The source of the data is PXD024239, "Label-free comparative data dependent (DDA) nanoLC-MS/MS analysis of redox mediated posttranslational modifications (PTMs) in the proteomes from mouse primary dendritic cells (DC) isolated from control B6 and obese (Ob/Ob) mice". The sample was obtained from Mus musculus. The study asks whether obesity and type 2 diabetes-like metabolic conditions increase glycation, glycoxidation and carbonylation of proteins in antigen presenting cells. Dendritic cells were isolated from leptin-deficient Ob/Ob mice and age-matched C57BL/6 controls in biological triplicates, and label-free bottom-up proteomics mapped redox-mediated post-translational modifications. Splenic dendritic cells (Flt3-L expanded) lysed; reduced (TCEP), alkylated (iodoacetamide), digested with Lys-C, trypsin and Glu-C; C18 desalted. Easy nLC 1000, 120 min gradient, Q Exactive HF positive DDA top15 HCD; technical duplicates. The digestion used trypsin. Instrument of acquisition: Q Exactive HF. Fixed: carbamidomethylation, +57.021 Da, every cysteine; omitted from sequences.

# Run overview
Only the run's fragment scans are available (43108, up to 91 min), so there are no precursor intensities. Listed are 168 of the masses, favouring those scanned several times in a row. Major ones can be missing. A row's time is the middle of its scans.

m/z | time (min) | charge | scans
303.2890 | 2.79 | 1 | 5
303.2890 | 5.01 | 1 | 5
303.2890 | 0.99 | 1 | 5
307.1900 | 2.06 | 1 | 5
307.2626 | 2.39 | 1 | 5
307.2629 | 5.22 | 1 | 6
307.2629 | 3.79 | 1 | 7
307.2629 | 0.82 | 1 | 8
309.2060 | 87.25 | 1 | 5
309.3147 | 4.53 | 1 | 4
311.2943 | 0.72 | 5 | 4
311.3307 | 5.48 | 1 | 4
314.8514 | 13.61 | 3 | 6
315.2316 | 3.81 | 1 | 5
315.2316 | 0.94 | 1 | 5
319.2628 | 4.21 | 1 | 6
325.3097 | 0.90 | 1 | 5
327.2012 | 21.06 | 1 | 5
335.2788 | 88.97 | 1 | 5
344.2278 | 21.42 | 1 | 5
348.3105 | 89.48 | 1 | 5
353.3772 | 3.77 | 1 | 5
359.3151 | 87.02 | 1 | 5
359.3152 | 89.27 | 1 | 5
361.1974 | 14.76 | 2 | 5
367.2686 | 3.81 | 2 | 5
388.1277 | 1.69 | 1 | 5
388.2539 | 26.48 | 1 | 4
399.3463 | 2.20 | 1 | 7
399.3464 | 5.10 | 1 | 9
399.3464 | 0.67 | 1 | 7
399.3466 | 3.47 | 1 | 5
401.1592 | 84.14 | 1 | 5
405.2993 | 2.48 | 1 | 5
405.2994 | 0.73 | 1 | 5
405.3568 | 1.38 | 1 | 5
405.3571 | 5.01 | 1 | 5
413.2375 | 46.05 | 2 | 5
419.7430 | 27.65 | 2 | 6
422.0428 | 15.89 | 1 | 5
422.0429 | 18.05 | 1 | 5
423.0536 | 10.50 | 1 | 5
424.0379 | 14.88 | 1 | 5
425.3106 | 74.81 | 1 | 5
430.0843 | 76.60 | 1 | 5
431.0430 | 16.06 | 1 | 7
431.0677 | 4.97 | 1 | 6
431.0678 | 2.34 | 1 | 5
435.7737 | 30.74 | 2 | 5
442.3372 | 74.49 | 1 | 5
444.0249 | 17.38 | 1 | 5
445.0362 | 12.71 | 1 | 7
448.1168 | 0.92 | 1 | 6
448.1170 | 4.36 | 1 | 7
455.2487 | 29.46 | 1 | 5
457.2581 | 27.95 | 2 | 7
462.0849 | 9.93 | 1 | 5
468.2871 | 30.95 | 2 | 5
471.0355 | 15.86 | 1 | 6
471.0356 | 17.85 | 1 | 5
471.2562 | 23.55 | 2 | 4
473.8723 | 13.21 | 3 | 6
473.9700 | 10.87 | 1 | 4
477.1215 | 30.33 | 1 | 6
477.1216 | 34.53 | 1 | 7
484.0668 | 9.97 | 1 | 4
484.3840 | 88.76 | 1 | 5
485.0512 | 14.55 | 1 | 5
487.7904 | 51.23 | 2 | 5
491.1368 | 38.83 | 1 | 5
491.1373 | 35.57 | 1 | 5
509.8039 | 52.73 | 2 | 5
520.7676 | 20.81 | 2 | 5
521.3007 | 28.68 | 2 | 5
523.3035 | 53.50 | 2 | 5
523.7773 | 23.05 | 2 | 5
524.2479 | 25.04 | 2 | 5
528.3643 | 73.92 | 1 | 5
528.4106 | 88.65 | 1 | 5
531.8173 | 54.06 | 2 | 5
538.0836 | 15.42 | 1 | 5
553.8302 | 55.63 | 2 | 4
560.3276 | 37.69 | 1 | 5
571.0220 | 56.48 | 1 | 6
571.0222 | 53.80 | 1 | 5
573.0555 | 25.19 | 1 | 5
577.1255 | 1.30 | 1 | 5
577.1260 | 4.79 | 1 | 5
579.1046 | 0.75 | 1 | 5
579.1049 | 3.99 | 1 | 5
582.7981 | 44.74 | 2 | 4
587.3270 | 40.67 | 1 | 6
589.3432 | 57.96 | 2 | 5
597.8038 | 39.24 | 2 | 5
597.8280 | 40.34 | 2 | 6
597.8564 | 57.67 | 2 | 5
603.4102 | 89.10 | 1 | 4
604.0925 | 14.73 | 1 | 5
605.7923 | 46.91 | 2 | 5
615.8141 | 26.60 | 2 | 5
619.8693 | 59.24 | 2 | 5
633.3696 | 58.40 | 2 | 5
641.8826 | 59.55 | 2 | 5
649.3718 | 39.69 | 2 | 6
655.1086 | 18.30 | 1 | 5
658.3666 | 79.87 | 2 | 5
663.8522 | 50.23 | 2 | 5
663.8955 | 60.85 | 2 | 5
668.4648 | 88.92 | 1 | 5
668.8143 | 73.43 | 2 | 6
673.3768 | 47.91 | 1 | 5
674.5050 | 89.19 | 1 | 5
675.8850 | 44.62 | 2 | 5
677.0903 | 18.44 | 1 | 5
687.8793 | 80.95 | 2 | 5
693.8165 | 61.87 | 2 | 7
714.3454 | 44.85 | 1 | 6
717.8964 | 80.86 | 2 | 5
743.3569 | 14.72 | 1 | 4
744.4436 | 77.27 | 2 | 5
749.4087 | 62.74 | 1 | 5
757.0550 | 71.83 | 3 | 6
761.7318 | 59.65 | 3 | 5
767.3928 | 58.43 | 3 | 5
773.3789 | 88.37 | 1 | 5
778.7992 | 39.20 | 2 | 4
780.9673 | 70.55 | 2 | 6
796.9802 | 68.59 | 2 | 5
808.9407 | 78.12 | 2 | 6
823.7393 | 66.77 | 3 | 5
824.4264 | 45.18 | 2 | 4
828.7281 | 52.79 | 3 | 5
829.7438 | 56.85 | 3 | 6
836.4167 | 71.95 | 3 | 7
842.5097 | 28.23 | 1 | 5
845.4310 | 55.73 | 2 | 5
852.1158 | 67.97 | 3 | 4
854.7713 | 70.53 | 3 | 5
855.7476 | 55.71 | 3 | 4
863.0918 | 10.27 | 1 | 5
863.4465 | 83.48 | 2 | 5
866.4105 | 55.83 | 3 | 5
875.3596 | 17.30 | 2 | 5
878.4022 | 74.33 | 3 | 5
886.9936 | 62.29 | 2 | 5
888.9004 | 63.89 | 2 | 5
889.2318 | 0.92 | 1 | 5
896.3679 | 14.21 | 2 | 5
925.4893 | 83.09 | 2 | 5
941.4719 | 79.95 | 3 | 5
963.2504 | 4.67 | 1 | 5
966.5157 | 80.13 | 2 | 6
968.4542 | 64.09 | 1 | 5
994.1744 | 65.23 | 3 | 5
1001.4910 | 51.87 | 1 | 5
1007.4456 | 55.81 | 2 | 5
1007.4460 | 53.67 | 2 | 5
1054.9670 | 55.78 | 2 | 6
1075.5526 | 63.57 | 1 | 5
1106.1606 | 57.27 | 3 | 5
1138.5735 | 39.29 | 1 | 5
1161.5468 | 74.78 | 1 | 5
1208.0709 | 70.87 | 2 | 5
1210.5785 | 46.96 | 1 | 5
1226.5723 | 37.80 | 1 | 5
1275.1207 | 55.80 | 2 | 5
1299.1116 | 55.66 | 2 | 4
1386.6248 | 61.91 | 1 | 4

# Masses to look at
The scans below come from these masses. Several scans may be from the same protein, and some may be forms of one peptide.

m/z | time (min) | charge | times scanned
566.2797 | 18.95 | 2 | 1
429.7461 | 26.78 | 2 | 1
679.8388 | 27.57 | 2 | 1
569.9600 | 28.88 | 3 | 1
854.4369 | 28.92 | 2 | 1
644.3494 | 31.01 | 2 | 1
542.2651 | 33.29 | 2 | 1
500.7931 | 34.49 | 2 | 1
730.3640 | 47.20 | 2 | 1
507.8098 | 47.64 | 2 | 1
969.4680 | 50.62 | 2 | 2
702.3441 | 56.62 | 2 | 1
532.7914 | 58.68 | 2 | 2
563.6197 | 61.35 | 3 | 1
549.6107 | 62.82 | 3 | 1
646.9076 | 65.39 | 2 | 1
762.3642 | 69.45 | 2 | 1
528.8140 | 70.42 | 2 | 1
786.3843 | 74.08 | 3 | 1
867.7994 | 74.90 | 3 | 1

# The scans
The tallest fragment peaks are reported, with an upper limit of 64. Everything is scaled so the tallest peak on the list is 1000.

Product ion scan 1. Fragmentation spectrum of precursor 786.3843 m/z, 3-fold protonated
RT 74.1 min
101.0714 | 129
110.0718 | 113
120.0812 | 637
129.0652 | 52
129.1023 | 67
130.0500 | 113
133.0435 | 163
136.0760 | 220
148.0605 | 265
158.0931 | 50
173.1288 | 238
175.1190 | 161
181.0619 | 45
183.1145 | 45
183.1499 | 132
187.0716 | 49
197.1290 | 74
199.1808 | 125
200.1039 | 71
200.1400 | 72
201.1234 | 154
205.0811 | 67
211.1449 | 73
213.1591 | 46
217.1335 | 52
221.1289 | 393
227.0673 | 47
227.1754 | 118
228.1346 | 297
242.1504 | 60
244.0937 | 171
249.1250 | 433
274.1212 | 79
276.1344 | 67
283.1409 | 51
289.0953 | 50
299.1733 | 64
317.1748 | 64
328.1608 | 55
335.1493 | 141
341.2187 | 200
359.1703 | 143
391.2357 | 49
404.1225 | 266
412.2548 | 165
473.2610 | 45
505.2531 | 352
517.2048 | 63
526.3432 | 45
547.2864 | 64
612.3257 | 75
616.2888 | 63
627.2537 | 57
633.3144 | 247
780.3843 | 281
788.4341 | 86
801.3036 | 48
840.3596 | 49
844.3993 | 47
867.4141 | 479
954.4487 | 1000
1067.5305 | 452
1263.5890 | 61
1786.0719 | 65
Matches:
* TFVQAQLCQDVLSSFQGLCR | 0.99
Source protein: [F-actin]-monooxygenase MICAL1 (Mical1, Q8VDP3)
Peak labels: 101.0714 = imm Q, 120.0812 = imm F, 133.0435 = imm C(cam), 158.0931 = y1-NH3, 173.1288 = int. LS-CO, 175.1190 = y1, 183.1145 = int. LS-H2O, 200.1039 = int. QA, 200.1400 = int. VQ-CO, 201.1234 = int. LS, 213.1591 = int. VL, 221.1289 = a2, 228.1346 = int. VQ, 242.1504 = int. QL, 244.0937 = int. QD, 249.1250 = b2, 274.1212 = int. LC, 276.1344 = int. FQ, 289.0953 = int. CQ, 299.1733 = int. VQA, 328.1608 = int. QAQ, 335.1493 = y2, 404.1225 = int. CQD, 505.2531 = y4, 517.2048 = int. LCQD, 547.2864 = b5, 616.2888 = y5-NH3, 633.3144 = y5, 780.3843 = y6, 788.4341 = b7, 867.4141 = y7, 954.4487 = y8, 1067.5305 = y9

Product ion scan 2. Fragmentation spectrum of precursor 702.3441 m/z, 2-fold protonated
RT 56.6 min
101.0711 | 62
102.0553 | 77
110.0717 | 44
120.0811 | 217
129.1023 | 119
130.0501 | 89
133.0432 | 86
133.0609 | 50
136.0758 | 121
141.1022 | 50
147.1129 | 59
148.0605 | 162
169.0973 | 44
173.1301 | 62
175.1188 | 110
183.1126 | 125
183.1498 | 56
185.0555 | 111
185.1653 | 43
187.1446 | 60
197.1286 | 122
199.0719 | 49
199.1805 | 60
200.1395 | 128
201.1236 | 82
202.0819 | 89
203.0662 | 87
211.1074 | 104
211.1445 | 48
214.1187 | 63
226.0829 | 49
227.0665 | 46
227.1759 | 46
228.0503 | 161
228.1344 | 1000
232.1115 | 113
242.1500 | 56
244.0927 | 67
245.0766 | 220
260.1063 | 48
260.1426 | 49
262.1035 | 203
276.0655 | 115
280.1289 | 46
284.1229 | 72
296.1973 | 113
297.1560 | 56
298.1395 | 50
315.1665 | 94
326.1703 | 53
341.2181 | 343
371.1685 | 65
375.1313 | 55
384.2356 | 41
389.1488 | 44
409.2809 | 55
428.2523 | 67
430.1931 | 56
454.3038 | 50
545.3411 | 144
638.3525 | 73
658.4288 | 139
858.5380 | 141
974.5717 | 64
Matches:
* LNIISNLDCVNE | 0.85
* anything else | 0.15
Source protein: Serine/threonine-protein phosphatase 2A 65 kDa regulatory subunit A alpha isoform (Ppp2r1a, Q76MZ3) (or a close relative)
Peak labels: 102.0553 = imm E, 130.0501 = y1-H2O, 133.0432 = imm C(cam), 148.0605 = y1, 200.1395 = a2, 211.1074 = b2-NH3, 228.1344 = b2, 244.0927 = y2-H2O, 245.0766 = y2-NH3, 262.1035 = y2, 297.1560 = int. ISN-H2O, 315.1665 = int. ISN, 341.2181 = b3, 375.1313 = int. DCV, 389.1488 = int. LDC, 428.2523 = int. NIIS, 430.1931 = int. SNLD, 454.3038 = b4, 638.3525 = b6-NH3

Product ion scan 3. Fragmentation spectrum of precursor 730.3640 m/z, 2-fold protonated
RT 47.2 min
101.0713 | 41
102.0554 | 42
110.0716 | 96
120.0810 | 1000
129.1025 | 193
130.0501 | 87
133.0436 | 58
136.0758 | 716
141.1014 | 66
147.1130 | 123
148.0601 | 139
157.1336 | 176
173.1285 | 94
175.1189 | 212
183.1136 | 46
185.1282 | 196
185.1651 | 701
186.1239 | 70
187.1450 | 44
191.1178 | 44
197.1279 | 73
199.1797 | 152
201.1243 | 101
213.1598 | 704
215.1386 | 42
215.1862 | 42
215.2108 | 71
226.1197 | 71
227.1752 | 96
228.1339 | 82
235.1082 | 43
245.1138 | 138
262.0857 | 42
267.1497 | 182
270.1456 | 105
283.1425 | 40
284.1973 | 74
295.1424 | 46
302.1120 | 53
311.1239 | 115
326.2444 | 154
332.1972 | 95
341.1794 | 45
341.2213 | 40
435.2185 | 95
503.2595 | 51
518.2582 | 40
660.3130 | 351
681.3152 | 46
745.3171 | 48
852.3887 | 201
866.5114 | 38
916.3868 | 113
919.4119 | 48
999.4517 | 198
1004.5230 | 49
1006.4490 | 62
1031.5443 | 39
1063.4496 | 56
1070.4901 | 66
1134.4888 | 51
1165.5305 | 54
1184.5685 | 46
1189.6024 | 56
Matches:
* IVLAFGNYM(+15.99)NSSK | 0.99
Source protein: Formin-like protein 1 (Fmnl1, Q9JL26)
Peak labels: 120.0810 = imm F, 129.1025 = y1-H2O, 136.0758 = imm Y, 147.1130 = y1, 157.1336 = int. LA-CO, 185.1282 = int. LA, 185.1651 = a2, 213.1598 = b2, 262.0857 = int. M(+15.99)N, 284.1973 = int. VLA, 326.2444 = b3, 332.1972 = int. LAF, 435.2185 = y4, 518.2582 = y5-CH4SO, 745.3171 = y6, 852.3887 = y8-CH4SO, 916.3868 = y8, 999.4517 = y9-CH4SO, 1063.4496 = y9, 1070.4901 = y10-CH4SO, 1134.4888 = y10

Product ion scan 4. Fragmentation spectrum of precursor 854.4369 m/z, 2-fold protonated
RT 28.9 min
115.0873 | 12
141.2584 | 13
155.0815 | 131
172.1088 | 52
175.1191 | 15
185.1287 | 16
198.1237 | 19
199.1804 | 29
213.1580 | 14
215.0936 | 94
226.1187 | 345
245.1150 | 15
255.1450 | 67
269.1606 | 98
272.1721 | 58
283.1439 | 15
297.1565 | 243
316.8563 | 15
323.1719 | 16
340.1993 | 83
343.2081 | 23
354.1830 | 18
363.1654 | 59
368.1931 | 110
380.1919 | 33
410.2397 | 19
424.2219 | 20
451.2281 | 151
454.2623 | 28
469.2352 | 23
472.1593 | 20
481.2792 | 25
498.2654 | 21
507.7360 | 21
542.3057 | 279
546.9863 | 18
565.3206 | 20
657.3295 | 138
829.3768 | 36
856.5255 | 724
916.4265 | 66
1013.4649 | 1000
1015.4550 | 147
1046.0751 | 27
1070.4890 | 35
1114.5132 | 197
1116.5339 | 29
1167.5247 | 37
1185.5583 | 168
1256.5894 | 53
Matches:
* ILPGAAATPSGDDAQAPR | 0.99
Source protein: Formin-like protein 1 (Fmnl1, Q9JL26)
Peak labels: 155.0815 = int. PG, 175.1191 = y1, 199.1804 = a2, 226.1187 = int. PGA, 255.1450 = y2-NH3, 272.1721 = y2, 297.1565 = int. QAP, 343.2081 = y3, 368.1931 = int. AQAP, 542.3057 = y5, 657.3295 = y6, 829.3768 = y8, 1013.4649 = y10, 1114.5132 = y11, 1185.5583 = y12, 1256.5894 = y13

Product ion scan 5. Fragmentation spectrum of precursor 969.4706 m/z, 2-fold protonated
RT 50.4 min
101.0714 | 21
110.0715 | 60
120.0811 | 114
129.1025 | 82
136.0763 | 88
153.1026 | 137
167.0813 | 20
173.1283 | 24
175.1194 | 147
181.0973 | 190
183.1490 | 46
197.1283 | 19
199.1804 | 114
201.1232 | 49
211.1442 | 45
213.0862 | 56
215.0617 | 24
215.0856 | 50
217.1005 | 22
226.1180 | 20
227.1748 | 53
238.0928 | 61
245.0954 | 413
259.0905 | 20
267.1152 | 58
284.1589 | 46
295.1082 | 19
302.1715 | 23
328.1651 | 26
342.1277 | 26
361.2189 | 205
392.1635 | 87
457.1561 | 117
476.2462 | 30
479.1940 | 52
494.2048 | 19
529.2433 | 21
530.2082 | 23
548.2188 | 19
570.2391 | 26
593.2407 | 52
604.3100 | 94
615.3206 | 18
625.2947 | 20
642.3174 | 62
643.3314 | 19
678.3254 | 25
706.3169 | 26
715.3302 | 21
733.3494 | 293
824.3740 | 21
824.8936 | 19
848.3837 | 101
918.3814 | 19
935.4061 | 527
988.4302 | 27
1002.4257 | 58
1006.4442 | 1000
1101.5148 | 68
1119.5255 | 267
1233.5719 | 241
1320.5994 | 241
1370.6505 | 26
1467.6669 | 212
Matches:
* IIPM(+15.99)FSNLASDEQDSVR | 0.99
Source protein: Serine/threonine-protein phosphatase 2A 65 kDa regulatory subunit A alpha isoform (Ppp2r1a, Q76MZ3)
Peak labels: 101.0714 = imm Q, 120.0811 = imm F, 175.1194 = y1, 183.1490 = int. IP-CO, 199.1804 = a2, 211.1442 = int. IP, 217.1005 = int. PM(+15.99)-CO, 227.1748 = b2, 245.0954 = int. PM(+15.99), 361.2189 = y3, 392.1635 = int. PM(+15.99)F, 476.2462 = y4, 479.1940 = int. PM(+15.99)FS, 593.2407 = int. PM(+15.99)FSN, 604.3100 = y5, 715.3302 = y6-H2O, 733.3494 = y6, 848.3837 = y7, 918.3814 = y8-NH3, 935.4061 = y8, 988.4302 = y9-H2O, 1006.4442 = y9, 1101.5148 = y10-H2O, 1119.5255 = y10, 1233.5719 = y11, 1320.5994 = y12, 1467.6669 = y13

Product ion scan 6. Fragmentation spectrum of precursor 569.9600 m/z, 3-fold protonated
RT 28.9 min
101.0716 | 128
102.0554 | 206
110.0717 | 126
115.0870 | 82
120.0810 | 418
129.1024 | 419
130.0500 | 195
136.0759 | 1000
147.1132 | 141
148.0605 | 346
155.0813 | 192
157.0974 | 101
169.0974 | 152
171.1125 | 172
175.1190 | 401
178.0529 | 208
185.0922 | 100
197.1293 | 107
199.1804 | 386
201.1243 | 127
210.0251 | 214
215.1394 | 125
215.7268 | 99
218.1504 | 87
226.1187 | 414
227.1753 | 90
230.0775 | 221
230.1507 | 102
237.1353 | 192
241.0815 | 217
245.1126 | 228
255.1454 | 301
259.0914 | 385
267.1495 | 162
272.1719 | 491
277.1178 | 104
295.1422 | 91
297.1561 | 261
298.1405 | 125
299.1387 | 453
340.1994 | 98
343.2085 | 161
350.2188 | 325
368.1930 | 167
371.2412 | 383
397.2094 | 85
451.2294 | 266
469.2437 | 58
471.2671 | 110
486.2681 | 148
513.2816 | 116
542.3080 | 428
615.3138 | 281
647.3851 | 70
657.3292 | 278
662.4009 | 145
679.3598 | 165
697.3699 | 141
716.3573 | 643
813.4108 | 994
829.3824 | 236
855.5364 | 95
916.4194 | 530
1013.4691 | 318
Same neutral mass as scan 4, in a different charge state and at about the same time. Shared peaks include scan 4's y1, y2, y3, y5, y6, y8 and y10.
Matches:
* ILPGAAATPSGDDAQAPR | 0.99
Source protein: Formin-like protein 1 (Fmnl1, Q9JL26)
Peak labels: 101.0716 = imm Q, 175.1190 = y1, 199.1804 = a2, 226.1187 = int. PGA, 227.1753 = b2, 255.1454 = y2-NH3, 272.1719 = y2, 297.1561 = int. QAP, 343.2085 = y3, 368.1930 = int. AQAP, 469.2437 = int. PGAAAT, 471.2671 = y4, 542.3080 = y5, 657.3292 = y6, 829.3824 = y8, 916.4194 = y9, 1013.4691 = y10

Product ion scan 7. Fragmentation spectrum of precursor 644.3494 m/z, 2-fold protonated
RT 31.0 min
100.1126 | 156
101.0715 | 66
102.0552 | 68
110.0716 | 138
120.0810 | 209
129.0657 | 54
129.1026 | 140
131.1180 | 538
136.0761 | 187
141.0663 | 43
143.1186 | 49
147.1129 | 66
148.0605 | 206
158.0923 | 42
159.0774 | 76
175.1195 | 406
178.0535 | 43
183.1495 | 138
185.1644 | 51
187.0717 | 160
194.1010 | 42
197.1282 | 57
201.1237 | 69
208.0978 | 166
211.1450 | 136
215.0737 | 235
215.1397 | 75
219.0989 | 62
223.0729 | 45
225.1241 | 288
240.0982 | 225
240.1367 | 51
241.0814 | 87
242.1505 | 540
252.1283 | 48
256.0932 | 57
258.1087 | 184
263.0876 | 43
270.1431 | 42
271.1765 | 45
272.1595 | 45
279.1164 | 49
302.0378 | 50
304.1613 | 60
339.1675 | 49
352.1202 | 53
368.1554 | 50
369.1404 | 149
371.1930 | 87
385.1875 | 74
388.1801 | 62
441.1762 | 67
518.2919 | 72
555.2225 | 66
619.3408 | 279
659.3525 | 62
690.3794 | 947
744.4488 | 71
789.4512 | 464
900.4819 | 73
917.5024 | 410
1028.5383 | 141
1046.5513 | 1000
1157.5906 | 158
Matches:
* LQEQVATLTER | 0.99
Source protein: Formin-like protein 1 (Fmnl1, Q9JL26)
Peak labels: 101.0715 = imm Q, 102.0552 = imm E, 158.0923 = y1-NH3, 175.1195 = y1, 197.1282 = int. TL-H2O, 215.1397 = int. TL, 225.1241 = b2-NH3, 240.0982 = int. QE-H2O, 242.1505 = b2, 258.1087 = int. QE, 272.1595 = int. VAT, 304.1613 = y2, 371.1930 = b3, 388.1801 = y3-NH3, 518.2919 = y4, 619.3408 = y5, 690.3794 = y6, 789.4512 = y7, 900.4819 = y8-NH3, 917.5024 = y8, 1028.5383 = y9-H2O, 1046.5513 = y9, 1157.5906 = y10-NH3

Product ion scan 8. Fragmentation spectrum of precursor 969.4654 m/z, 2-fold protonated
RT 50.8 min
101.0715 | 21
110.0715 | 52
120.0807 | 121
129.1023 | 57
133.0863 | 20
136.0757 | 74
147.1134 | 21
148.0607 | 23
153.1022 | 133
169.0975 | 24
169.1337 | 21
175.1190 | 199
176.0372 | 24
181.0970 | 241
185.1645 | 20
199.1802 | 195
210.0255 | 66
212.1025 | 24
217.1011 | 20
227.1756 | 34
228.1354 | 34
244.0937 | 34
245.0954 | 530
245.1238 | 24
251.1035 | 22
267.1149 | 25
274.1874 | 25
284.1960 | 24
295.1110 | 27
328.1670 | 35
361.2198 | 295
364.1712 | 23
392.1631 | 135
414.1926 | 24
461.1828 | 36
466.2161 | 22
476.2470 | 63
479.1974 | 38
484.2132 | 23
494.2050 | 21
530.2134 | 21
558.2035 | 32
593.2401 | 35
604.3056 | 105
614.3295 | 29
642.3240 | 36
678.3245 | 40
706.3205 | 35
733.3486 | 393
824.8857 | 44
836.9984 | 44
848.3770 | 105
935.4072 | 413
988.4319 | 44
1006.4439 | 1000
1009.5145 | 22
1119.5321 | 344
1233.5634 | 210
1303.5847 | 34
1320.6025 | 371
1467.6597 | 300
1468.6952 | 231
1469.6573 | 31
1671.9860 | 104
Same precursor as scan 5 and at about the same time. The peaks in common include that scan's y6, y7, y8, y9, y10, y11, y12 and y13.
Matches:
* IIPM(+15.99)FSNLASDEQDSVR | 0.99
Source protein: Serine/threonine-protein phosphatase 2A 65 kDa regulatory subunit A alpha isoform (Ppp2r1a, Q76MZ3)
Peak labels: 101.0715 = imm Q, 120.0807 = imm F, 175.1190 = y1, 199.1802 = a2, 217.1011 = int. PM(+15.99)-CO, 227.1756 = b2, 228.1354 = int. NL, 244.0937 = int. QD, 245.0954 = int. PM(+15.99), 267.1149 = int. M(+15.99)F-CO, 274.1874 = y2, 295.1110 = int. M(+15.99)F, 361.2198 = y3, 392.1631 = int. PM(+15.99)F, 476.2470 = y4, 479.1974 = int. PM(+15.99)FS, 593.2401 = int. PM(+15.99)FSN, 604.3056 = y5, 706.3205 = int. PM(+15.99)FSNL, 733.3486 = y6, 848.3770 = y7, 935.4072 = y8, 988.4319 = y9-H2O, 1006.4439 = y9, 1119.5321 = y10, 1233.5634 = y11, 1303.5847 = y12-NH3, 1320.6025 = y12, 1467.6597 = y13

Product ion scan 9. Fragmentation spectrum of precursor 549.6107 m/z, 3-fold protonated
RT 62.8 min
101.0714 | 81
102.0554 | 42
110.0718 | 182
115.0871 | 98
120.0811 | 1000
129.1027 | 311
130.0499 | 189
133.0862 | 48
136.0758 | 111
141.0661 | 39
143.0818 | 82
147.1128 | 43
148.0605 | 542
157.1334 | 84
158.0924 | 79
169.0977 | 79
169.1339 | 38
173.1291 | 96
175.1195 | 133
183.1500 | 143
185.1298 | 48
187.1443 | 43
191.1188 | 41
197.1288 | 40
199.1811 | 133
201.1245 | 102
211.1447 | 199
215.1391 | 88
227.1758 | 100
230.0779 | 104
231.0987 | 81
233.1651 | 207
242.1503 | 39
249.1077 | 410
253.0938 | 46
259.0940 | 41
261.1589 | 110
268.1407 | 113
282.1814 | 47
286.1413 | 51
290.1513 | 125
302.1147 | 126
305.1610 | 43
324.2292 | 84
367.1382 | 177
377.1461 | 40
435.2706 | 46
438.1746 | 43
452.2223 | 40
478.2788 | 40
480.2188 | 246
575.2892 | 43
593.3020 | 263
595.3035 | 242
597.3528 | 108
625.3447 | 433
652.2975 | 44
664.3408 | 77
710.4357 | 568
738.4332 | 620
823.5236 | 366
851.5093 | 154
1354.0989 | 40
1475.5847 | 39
Matches:
* GGHDIILAAFDNFKE | 0.60
* anything else | 0.40
Source protein: Formin-like protein 1 (Fmnl1, Q9JL26), if the peptide is right
Peak labels: 102.0554 = imm E, 110.0718 = imm H, 120.0811 = imm F, 130.0499 = y1-H2O, 148.0605 = y1, 290.1513 = int. AAF, 367.1382 = b4, 377.1461 = int. FDN, 452.2223 = a5, 480.2188 = b5, 575.2892 = b6-H2O, 593.3020 = b6, 652.2975 = y5

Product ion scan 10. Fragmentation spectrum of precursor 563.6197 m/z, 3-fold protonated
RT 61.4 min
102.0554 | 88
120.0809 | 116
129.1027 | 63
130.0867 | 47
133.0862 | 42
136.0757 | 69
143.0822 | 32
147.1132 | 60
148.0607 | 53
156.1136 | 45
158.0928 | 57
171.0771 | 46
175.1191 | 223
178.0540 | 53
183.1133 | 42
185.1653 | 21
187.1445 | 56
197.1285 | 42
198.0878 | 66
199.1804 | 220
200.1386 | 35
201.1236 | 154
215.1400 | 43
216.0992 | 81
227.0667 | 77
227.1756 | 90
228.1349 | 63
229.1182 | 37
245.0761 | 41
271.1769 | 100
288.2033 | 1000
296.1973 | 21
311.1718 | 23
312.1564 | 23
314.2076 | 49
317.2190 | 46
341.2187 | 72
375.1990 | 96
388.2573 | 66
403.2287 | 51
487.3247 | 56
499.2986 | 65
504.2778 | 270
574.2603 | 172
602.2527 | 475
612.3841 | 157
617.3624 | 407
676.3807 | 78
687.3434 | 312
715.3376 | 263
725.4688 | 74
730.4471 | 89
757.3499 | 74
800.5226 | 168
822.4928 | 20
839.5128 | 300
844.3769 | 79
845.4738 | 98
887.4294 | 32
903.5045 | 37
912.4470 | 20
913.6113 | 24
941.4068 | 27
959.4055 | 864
Matches:
* SDRDGAIEDIITDLR | 0.99
Source protein: Formin-like protein 1 (Fmnl1, Q9JL26)
Peak labels: 102.0554 = imm E, 158.0928 = y1-NH3, 175.1191 = y1, 187.1445 = int. IT-CO, 197.1285 = int. IT-H2O, 199.1804 = int. II-CO, 201.1236 = int. DI-CO, 215.1400 = int. IT, 227.0667 = int. ED-H2O, 227.1756 = int. II, 229.1182 = int. DI, 245.0761 = int. ED, 271.1769 = y2-NH3, 288.2033 = y2, 403.2287 = y3, 504.2778 = y4, 574.2603 = a6, 602.2527 = b6, 617.3624 = y5, 687.3434 = a7, 715.3376 = b7, 730.4471 = y6, 844.3769 = b8, 845.4738 = y7, 959.4055 = b9

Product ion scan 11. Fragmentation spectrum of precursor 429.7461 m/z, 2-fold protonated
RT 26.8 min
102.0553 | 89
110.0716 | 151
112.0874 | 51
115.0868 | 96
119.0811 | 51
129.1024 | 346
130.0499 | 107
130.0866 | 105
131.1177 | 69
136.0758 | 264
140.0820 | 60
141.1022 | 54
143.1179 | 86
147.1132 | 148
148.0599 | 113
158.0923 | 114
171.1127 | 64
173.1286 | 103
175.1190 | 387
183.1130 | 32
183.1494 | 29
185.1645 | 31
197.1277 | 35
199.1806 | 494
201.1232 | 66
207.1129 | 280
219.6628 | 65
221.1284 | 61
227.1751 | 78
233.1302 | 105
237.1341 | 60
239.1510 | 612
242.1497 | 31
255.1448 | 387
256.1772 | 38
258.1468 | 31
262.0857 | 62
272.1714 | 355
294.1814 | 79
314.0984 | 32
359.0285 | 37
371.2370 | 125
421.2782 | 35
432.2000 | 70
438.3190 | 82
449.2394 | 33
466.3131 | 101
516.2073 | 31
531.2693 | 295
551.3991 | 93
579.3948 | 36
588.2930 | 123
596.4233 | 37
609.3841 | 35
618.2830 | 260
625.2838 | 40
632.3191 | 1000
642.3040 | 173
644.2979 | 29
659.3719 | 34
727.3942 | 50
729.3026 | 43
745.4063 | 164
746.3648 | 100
Matches:
* LLTCVPR | 0.98
Source protein: Xaa-Pro dipeptidase (Pepd, Q11136)
Peak labels: 112.0874 = imm R-NH3, 158.0923 = y1-NH3, 175.1190 = y1, 197.1277 = int. VP, 199.1806 = a2, 227.1751 = b2, 255.1448 = y2-NH3, 262.0857 = int. TC, 272.1714 = y2, 371.2370 = y3, 531.2693 = y4, 632.3191 = y5, 727.3942 = y6-H2O, 745.4063 = y6

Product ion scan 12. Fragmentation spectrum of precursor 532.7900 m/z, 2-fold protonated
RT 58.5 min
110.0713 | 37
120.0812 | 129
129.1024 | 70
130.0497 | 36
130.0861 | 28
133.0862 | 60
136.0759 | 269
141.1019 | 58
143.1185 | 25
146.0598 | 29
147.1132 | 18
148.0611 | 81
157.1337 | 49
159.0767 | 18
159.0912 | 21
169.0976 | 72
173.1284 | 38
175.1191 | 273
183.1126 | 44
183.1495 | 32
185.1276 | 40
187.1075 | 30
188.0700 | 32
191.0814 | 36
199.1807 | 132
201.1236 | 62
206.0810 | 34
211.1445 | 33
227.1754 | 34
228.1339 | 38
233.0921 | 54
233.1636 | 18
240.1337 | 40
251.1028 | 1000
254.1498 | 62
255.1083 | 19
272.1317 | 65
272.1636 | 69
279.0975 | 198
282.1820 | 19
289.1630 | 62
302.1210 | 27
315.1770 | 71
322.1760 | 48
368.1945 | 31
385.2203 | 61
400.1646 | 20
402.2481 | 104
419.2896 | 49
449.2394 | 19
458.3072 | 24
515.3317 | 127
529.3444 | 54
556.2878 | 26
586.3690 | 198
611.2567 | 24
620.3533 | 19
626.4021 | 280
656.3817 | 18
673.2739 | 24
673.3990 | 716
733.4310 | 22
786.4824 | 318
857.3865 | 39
Matches:
* DYLSAILNR | 0.99
Source protein: Albumin (Alb, P07724)
Peak labels: 136.0759 = imm Y, 157.1337 = int. AI-CO, 159.0767 = int. SA, 173.1284 = int. LS-CO, 175.1191 = y1, 183.1126 = int. LS-H2O, 185.1276 = int. AI, 199.1807 = int. IL-CO, 201.1236 = int. LS, 227.1754 = int. IL, 228.1339 = int. LN, 251.1028 = a2, 254.1498 = int. LSA-H2O, 272.1317 = y2-NH3, 272.1636 = int. LSA, 279.0975 = b2, 289.1630 = y2, 385.2203 = y3-NH3, 402.2481 = y3, 515.3317 = y4, 586.3690 = y5, 656.3817 = y6-NH3, 673.3990 = y6, 786.4824 = y7

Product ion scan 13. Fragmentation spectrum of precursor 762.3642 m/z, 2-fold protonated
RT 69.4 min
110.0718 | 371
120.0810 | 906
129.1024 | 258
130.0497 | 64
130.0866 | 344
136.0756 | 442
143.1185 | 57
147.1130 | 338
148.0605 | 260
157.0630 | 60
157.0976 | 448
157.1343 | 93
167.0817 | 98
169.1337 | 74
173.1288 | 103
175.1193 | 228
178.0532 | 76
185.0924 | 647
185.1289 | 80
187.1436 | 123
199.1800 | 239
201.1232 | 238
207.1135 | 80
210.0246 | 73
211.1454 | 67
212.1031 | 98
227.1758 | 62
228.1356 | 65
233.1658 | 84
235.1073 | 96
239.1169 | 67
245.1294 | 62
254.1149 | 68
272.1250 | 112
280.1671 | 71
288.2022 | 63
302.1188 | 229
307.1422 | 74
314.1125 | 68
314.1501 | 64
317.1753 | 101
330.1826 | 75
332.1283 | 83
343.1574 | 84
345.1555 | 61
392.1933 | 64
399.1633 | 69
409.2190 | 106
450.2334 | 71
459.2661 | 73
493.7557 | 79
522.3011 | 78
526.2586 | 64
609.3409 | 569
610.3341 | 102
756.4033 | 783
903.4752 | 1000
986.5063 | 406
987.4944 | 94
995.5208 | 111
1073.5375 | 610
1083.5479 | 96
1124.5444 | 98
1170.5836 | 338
Matches:
* TTSPSM(+15.99)FFSLFSR | 0.99
Source protein: Formin-like protein 1 (Fmnl1, Q9JL26)
Peak labels: 120.0810 = imm F, 175.1193 = y1, 185.0924 = b2-H2O, 272.1250 = b3-H2O, 332.1283 = int. PSM(+15.99), 392.1933 = y3-NH3, 409.2190 = y3, 522.3011 = y4, 609.3409 = y5, 756.4033 = y6, 903.4752 = y7, 986.5063 = y8-CH4SO, 1073.5375 = y9-CH4SO

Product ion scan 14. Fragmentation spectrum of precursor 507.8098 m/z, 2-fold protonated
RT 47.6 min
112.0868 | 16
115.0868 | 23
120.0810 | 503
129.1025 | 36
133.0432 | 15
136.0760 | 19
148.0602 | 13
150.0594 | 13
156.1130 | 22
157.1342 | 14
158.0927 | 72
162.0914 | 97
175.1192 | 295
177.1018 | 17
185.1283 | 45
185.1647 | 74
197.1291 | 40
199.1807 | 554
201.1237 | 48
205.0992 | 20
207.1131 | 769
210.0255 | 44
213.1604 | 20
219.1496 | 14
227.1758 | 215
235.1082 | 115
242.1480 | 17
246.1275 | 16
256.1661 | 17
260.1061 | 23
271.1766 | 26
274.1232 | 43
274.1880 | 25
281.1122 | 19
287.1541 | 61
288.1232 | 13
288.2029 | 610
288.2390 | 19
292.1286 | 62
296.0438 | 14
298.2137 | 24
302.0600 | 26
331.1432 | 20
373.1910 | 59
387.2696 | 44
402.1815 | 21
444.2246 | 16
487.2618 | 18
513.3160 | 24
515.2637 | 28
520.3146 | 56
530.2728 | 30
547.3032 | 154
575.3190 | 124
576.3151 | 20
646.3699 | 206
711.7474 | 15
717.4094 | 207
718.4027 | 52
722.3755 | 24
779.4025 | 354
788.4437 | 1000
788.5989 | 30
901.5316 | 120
Matches:
* LLAAVCLVR | 0.99
Source protein: Formin-like protein 1 (Fmnl1, Q9JL26) (or a close relative)
Peak labels: 112.0868 = imm R-NH3, 133.0432 = imm C(cam), 157.1342 = int. LA-CO, 158.0927 = y1-NH3, 175.1192 = y1, 185.1283 = int. LA, 185.1647 = int. LV-CO, 199.1807 = a2, 213.1604 = int. LV, 227.1758 = b2, 242.1480 = int. AAV, 246.1275 = int. CL-CO, 256.1661 = int. LAA, 260.1061 = int. VC, 274.1232 = int. CL, 274.1880 = y2, 298.2137 = b3, 331.1432 = int. AVC, 373.1910 = int. VCL, 387.2696 = y3, 402.1815 = int. AAVC, 530.2728 = y4-NH3, 547.3032 = y4, 646.3699 = y5, 717.4094 = y6, 788.4437 = y7, 901.5316 = y8

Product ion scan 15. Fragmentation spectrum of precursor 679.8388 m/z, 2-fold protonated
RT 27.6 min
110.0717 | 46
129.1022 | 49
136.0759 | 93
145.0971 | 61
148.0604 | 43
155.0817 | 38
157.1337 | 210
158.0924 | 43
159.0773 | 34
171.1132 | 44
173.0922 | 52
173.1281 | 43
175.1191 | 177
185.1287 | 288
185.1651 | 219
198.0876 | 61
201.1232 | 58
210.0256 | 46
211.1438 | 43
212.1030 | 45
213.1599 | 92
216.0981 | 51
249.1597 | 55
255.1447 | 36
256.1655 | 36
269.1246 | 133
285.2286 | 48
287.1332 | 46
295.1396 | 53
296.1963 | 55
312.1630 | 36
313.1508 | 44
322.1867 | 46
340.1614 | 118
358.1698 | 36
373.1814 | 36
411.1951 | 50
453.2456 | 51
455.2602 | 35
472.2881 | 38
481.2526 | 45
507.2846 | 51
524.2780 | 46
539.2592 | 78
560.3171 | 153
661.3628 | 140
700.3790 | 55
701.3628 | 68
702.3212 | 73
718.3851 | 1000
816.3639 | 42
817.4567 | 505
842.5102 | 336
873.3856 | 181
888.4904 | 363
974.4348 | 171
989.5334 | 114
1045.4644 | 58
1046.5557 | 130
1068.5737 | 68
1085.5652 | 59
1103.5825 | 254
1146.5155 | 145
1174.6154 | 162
Matches:
* LVTATGNYSNYR | 0.99
Source protein: RAS guanyl-releasing protein 2 (Rasgrp2, Q9QUG9)
Peak labels: 136.0759 = imm Y, 158.0924 = y1-NH3, 175.1191 = y1, 185.1651 = a2, 213.1599 = b2, 296.1963 = b3-H2O, 539.2592 = y4, 702.3212 = y5, 816.3639 = y6, 873.3856 = y7, 974.4348 = y8, 1045.4644 = y9, 1146.5155 = y10

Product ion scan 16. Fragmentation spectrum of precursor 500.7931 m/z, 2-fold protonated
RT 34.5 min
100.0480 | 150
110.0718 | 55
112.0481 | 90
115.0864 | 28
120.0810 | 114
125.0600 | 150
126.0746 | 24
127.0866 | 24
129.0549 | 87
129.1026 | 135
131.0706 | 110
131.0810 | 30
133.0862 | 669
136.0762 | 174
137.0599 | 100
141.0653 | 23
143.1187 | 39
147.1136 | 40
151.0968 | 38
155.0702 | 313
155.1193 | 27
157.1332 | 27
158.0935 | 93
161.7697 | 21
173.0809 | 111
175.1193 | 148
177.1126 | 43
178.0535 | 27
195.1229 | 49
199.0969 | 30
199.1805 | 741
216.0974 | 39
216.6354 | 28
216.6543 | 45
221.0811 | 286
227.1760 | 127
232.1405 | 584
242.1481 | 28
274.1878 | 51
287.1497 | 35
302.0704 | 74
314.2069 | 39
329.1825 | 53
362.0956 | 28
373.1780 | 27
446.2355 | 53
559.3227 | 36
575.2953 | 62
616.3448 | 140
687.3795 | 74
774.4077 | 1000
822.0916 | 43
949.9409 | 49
Matches:
* LISAGLVDGR | 0.99
Source protein: Serine/threonine-protein kinase OSR1 (Oxsr1, Q6P9R2)
Peak labels: 158.0935 = y1-NH3, 175.1193 = y1, 199.1805 = a2, 216.0974 = int. SAG, 227.1760 = b2, 232.1405 = y2, 242.1481 = int. AGL, 314.2069 = b3, 329.1825 = int. ISAG, 446.2355 = y4, 559.3227 = y5, 616.3448 = y6, 687.3795 = y7, 774.4077 = y8

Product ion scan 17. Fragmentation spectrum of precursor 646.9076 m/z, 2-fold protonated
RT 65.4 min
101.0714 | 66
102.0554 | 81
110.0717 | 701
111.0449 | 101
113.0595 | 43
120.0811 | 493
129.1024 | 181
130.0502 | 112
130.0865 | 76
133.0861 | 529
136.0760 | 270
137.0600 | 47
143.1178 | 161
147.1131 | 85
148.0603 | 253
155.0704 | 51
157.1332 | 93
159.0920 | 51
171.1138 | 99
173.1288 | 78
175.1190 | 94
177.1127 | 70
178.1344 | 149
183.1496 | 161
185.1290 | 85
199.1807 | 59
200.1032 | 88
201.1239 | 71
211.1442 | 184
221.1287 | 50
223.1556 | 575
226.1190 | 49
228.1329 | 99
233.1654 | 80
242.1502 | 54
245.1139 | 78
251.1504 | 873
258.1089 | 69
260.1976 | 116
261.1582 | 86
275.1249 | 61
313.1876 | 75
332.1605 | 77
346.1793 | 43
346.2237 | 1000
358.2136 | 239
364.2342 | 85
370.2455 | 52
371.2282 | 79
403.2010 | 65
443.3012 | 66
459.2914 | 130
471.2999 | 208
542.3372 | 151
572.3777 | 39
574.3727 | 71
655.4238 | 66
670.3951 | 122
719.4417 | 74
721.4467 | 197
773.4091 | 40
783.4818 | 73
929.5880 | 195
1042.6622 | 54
Matches:
* HLLPLFLAQLK | 0.99
Source protein: Serine/threonine-protein phosphatase 2A 65 kDa regulatory subunit A alpha isoform (Ppp2r1a, Q76MZ3) (or a close relative)
Peak labels: 101.0714 = imm Q, 110.0717 = imm H, 120.0811 = imm F, 129.1024 = y1-H2O, 130.0865 = y1-NH3, 147.1131 = y1, 157.1332 = int. LA-CO, 183.1496 = int. LP-CO, 185.1290 = int. LA, 200.1032 = int. AQ, 211.1442 = int. LP, 223.1556 = a2, 233.1654 = int. LF-CO, 242.1502 = int. QL, 251.1504 = b2, 260.1976 = y2, 261.1582 = int. LF, 313.1876 = int. LAQ, 346.2237 = b3-H2O, 358.2136 = int. PLF, 364.2342 = b3, 370.2455 = y3-H2O, 371.2282 = y3-NH3, 459.2914 = y4, 471.2999 = int. LPLF, 542.3372 = int. PLFLA, 572.3777 = y5, 574.3727 = b5, 670.3951 = int. PLFLAQ, 719.4417 = y6, 721.4467 = b6, 929.5880 = y8, 1042.6622 = y9

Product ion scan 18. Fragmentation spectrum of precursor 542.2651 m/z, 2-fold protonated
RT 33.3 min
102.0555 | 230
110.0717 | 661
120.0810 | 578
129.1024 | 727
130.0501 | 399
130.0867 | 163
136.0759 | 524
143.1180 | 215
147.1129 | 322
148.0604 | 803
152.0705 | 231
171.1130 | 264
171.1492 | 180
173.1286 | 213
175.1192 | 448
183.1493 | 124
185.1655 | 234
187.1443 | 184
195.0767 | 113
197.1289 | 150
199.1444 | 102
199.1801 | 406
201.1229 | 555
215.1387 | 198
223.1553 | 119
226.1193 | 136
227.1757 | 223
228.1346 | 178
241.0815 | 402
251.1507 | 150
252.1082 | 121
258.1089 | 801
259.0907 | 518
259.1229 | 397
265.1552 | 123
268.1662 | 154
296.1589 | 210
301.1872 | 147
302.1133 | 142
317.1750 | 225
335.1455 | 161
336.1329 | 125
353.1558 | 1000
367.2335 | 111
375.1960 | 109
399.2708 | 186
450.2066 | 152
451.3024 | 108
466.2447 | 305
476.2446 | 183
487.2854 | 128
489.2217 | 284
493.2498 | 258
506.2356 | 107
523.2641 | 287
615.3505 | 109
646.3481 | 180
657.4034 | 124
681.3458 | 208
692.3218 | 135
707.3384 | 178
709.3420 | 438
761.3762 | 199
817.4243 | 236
Matches:
* TNHIGWVQE | 0.99
Source protein: Formin-like protein 1 (Fmnl1, Q9JL26)
Peak labels: 102.0555 = imm E, 110.0717 = imm H, 130.0501 = y1-H2O, 148.0604 = y1, 258.1089 = y2-H2O, 259.0907 = y2-NH3, 335.1455 = b3-H2O, 336.1329 = b3-NH3, 353.1558 = b3, 466.2447 = b4, 506.2356 = b5-NH3, 523.2641 = b5, 681.3458 = a6, 692.3218 = b6-NH3, 709.3420 = b6

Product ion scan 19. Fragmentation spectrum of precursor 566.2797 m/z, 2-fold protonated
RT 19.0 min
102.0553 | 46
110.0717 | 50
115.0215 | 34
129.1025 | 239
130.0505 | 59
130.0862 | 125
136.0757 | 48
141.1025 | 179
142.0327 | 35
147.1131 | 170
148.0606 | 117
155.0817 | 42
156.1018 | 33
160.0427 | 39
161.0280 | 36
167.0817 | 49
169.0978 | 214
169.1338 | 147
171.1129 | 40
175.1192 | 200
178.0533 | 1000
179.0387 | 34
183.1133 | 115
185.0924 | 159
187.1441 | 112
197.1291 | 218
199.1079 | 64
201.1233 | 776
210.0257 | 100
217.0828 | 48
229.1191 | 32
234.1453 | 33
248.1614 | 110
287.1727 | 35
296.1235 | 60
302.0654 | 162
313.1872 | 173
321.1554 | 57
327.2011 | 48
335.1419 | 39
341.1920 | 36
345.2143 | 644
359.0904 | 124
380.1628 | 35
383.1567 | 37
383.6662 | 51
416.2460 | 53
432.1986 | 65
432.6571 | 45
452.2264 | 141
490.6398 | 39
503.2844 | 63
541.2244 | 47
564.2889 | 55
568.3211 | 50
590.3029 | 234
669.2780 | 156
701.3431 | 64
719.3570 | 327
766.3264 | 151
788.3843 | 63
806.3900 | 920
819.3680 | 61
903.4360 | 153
Matches:
* DLPSESSAPTK | 0.99
Source protein: PDZ domain-containing protein 8 (Pdzd8, B9EJ80)
Peak labels: 102.0553 = imm E, 129.1025 = y1-H2O, 130.0862 = y1-NH3, 141.1025 = int. AP-CO, 147.1131 = y1, 167.0817 = int. PS-H2O, 169.0978 = int. AP, 171.1129 = int. PT-CO, 185.0924 = int. PS, 199.1079 = int. PT, 201.1233 = a2, 217.0828 = int. SE, 229.1191 = b2, 248.1614 = y2, 327.2011 = y3-H2O, 345.2143 = y3, 416.2460 = y4, 452.2264 = y9 2+, 503.2844 = y5, 701.3431 = y7-H2O, 719.3570 = y7, 788.3843 = y8-H2O, 806.3900 = y8, 903.4360 = y9

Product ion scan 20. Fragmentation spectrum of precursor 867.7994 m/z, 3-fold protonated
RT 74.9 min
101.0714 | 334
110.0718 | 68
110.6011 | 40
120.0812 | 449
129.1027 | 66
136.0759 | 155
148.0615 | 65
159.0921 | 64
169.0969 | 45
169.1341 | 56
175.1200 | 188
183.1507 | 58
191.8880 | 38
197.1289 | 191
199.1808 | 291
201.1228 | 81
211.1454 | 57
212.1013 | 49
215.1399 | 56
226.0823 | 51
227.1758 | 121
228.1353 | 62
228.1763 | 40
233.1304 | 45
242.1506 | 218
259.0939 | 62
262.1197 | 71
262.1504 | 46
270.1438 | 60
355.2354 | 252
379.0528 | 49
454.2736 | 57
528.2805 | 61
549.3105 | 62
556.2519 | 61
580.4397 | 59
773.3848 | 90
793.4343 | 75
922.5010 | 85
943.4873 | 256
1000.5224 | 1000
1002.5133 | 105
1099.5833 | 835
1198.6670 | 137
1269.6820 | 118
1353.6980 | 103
Matches:
* LLQLQNFNTLM(+15.99)AVVGGLSHSSISR | 0.90
Source protein: RAS guanyl-releasing protein 2 (Rasgrp2, Q9QUG9)
Peak labels: 101.0714 = imm Q, 110.0718 = imm H, 120.0812 = imm F, 175.1200 = y1, 197.1289 = int. TL-H2O, 199.1808 = a2, 201.1228 = int. LS, 215.1399 = int. TL, 227.1758 = b2, 228.1353 = int. GGL, 228.1763 = b2 isotope, 242.1506 = int. LQ, 262.1197 = int. NF, 262.1504 = y2, 355.2354 = b3, 773.3848 = y7, 943.4873 = y9, 1000.5224 = y10, 1099.5833 = y11, 1198.6670 = y12, 1269.6820 = y13

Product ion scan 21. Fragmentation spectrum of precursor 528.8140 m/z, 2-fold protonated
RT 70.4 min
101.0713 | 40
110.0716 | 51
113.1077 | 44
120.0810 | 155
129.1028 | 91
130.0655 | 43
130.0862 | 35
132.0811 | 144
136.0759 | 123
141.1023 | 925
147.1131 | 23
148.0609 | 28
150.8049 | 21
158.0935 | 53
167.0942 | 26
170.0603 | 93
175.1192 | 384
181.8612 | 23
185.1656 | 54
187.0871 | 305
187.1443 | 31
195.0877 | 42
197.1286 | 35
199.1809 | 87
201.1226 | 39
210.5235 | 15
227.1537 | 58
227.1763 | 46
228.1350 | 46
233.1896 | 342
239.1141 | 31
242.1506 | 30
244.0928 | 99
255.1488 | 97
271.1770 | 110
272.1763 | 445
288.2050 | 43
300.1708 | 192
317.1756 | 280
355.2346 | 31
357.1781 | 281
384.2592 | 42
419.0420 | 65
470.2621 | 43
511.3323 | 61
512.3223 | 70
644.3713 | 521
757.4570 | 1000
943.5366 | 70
Matches:
* LWLDQLLR | 0.90
Source protein: [F-actin]-monooxygenase MICAL1 (Mical1, Q8VDP3)
Peak labels: 101.0713 = imm Q, 158.0935 = y1-NH3, 175.1192 = y1, 199.1809 = int. LL-CO, 227.1763 = int. LL, 242.1506 = int. QL, 244.0928 = int. DQ, 271.1770 = y2-NH3, 272.1763 = a2, 288.2050 = y2, 300.1708 = b2, 355.2346 = int. QLL, 357.1781 = int. LDQ, 384.2592 = y3-NH3, 470.2621 = int. LDQL, 511.3323 = y4-H2O, 512.3223 = y4-NH3, 644.3713 = y5, 757.4570 = y6, 943.5366 = y7

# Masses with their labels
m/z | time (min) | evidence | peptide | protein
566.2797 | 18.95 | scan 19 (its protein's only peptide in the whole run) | DLPSESSAPTK | Pdzd8 (rests on one peptide)
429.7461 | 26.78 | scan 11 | LLTCVPR | Pepd
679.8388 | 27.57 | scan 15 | LVTATGNYSNYR | Rasgrp2
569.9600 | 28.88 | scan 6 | ILPGAAATPSGDDAQAPR | Fmnl1
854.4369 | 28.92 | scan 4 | ILPGAAATPSGDDAQAPR | Fmnl1
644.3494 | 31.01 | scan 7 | LQEQVATLTER | Fmnl1
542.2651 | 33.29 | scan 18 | TNHIGWVQE | Fmnl1
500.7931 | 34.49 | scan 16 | LISAGLVDGR | Oxsr1
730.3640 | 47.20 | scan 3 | IVLAFGNYM(+15.99)NSSK | Fmnl1
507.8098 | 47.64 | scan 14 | LLAAVCLVR | Fmnl1 (or a close relative)
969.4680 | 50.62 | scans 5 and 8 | IIPM(+15.99)FSNLASDEQDSVR | Ppp2r1a
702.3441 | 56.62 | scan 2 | LNIISNLDCVNE | Ppp2r1a (or a close relative)
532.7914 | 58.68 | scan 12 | DYLSAILNR | Alb
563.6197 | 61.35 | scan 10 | SDRDGAIEDIITDLR | Fmnl1
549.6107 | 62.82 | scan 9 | GGHDIILAAFDNFKE (uncertain) | Fmnl1, if the peptide is right
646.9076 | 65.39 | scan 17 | HLLPLFLAQLK | Ppp2r1a (or a close relative)
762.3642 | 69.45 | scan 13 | TTSPSM(+15.99)FFSLFSR | Fmnl1
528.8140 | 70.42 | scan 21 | LWLDQLLR | Mical1
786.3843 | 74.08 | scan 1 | TFVQAQLCQDVLSSFQGLCR | Mical1
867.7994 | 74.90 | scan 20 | LLQLQNFNTLM(+15.99)AVVGGLSHSSISR | Rasgrp2

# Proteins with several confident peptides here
- Scans 1 and 21: 2 peptides of [F-actin]-monooxygenase MICAL1 (Mical1, Q8VDP3). These scans cover residues 16-35 and 956-963 of its 1048 residues.
- Scans 2, 5, 8 and 17: 3 peptides of Serine/threonine-protein phosphatase 2A 65 kDa regulatory subunit A alpha isoform (Ppp2r1a, Q76MZ3). These scans cover residues 205-221, 364-374 and 382-393 of its 589 residues. 2 of the peptides could also come from a close relative.
- Scans 3, 4, 6, 7, 10, 13, 14 and 18: 7 peptides of Formin-like protein 1 (Fmnl1, Q9JL26). These scans cover residues 130-138, 274-282, 403-413, 502-519, 835-847, 975-987 and 1049-1063 of its 1094 residues. 1 of the peptides could also come from a close relative. Scan 9 may belong here too.
- Scans 15 and 20: 2 peptides of RAS guanyl-releasing protein 2 (Rasgrp2, Q9QUG9). These scans cover residues 234-257 and 279-290 of its 608 residues.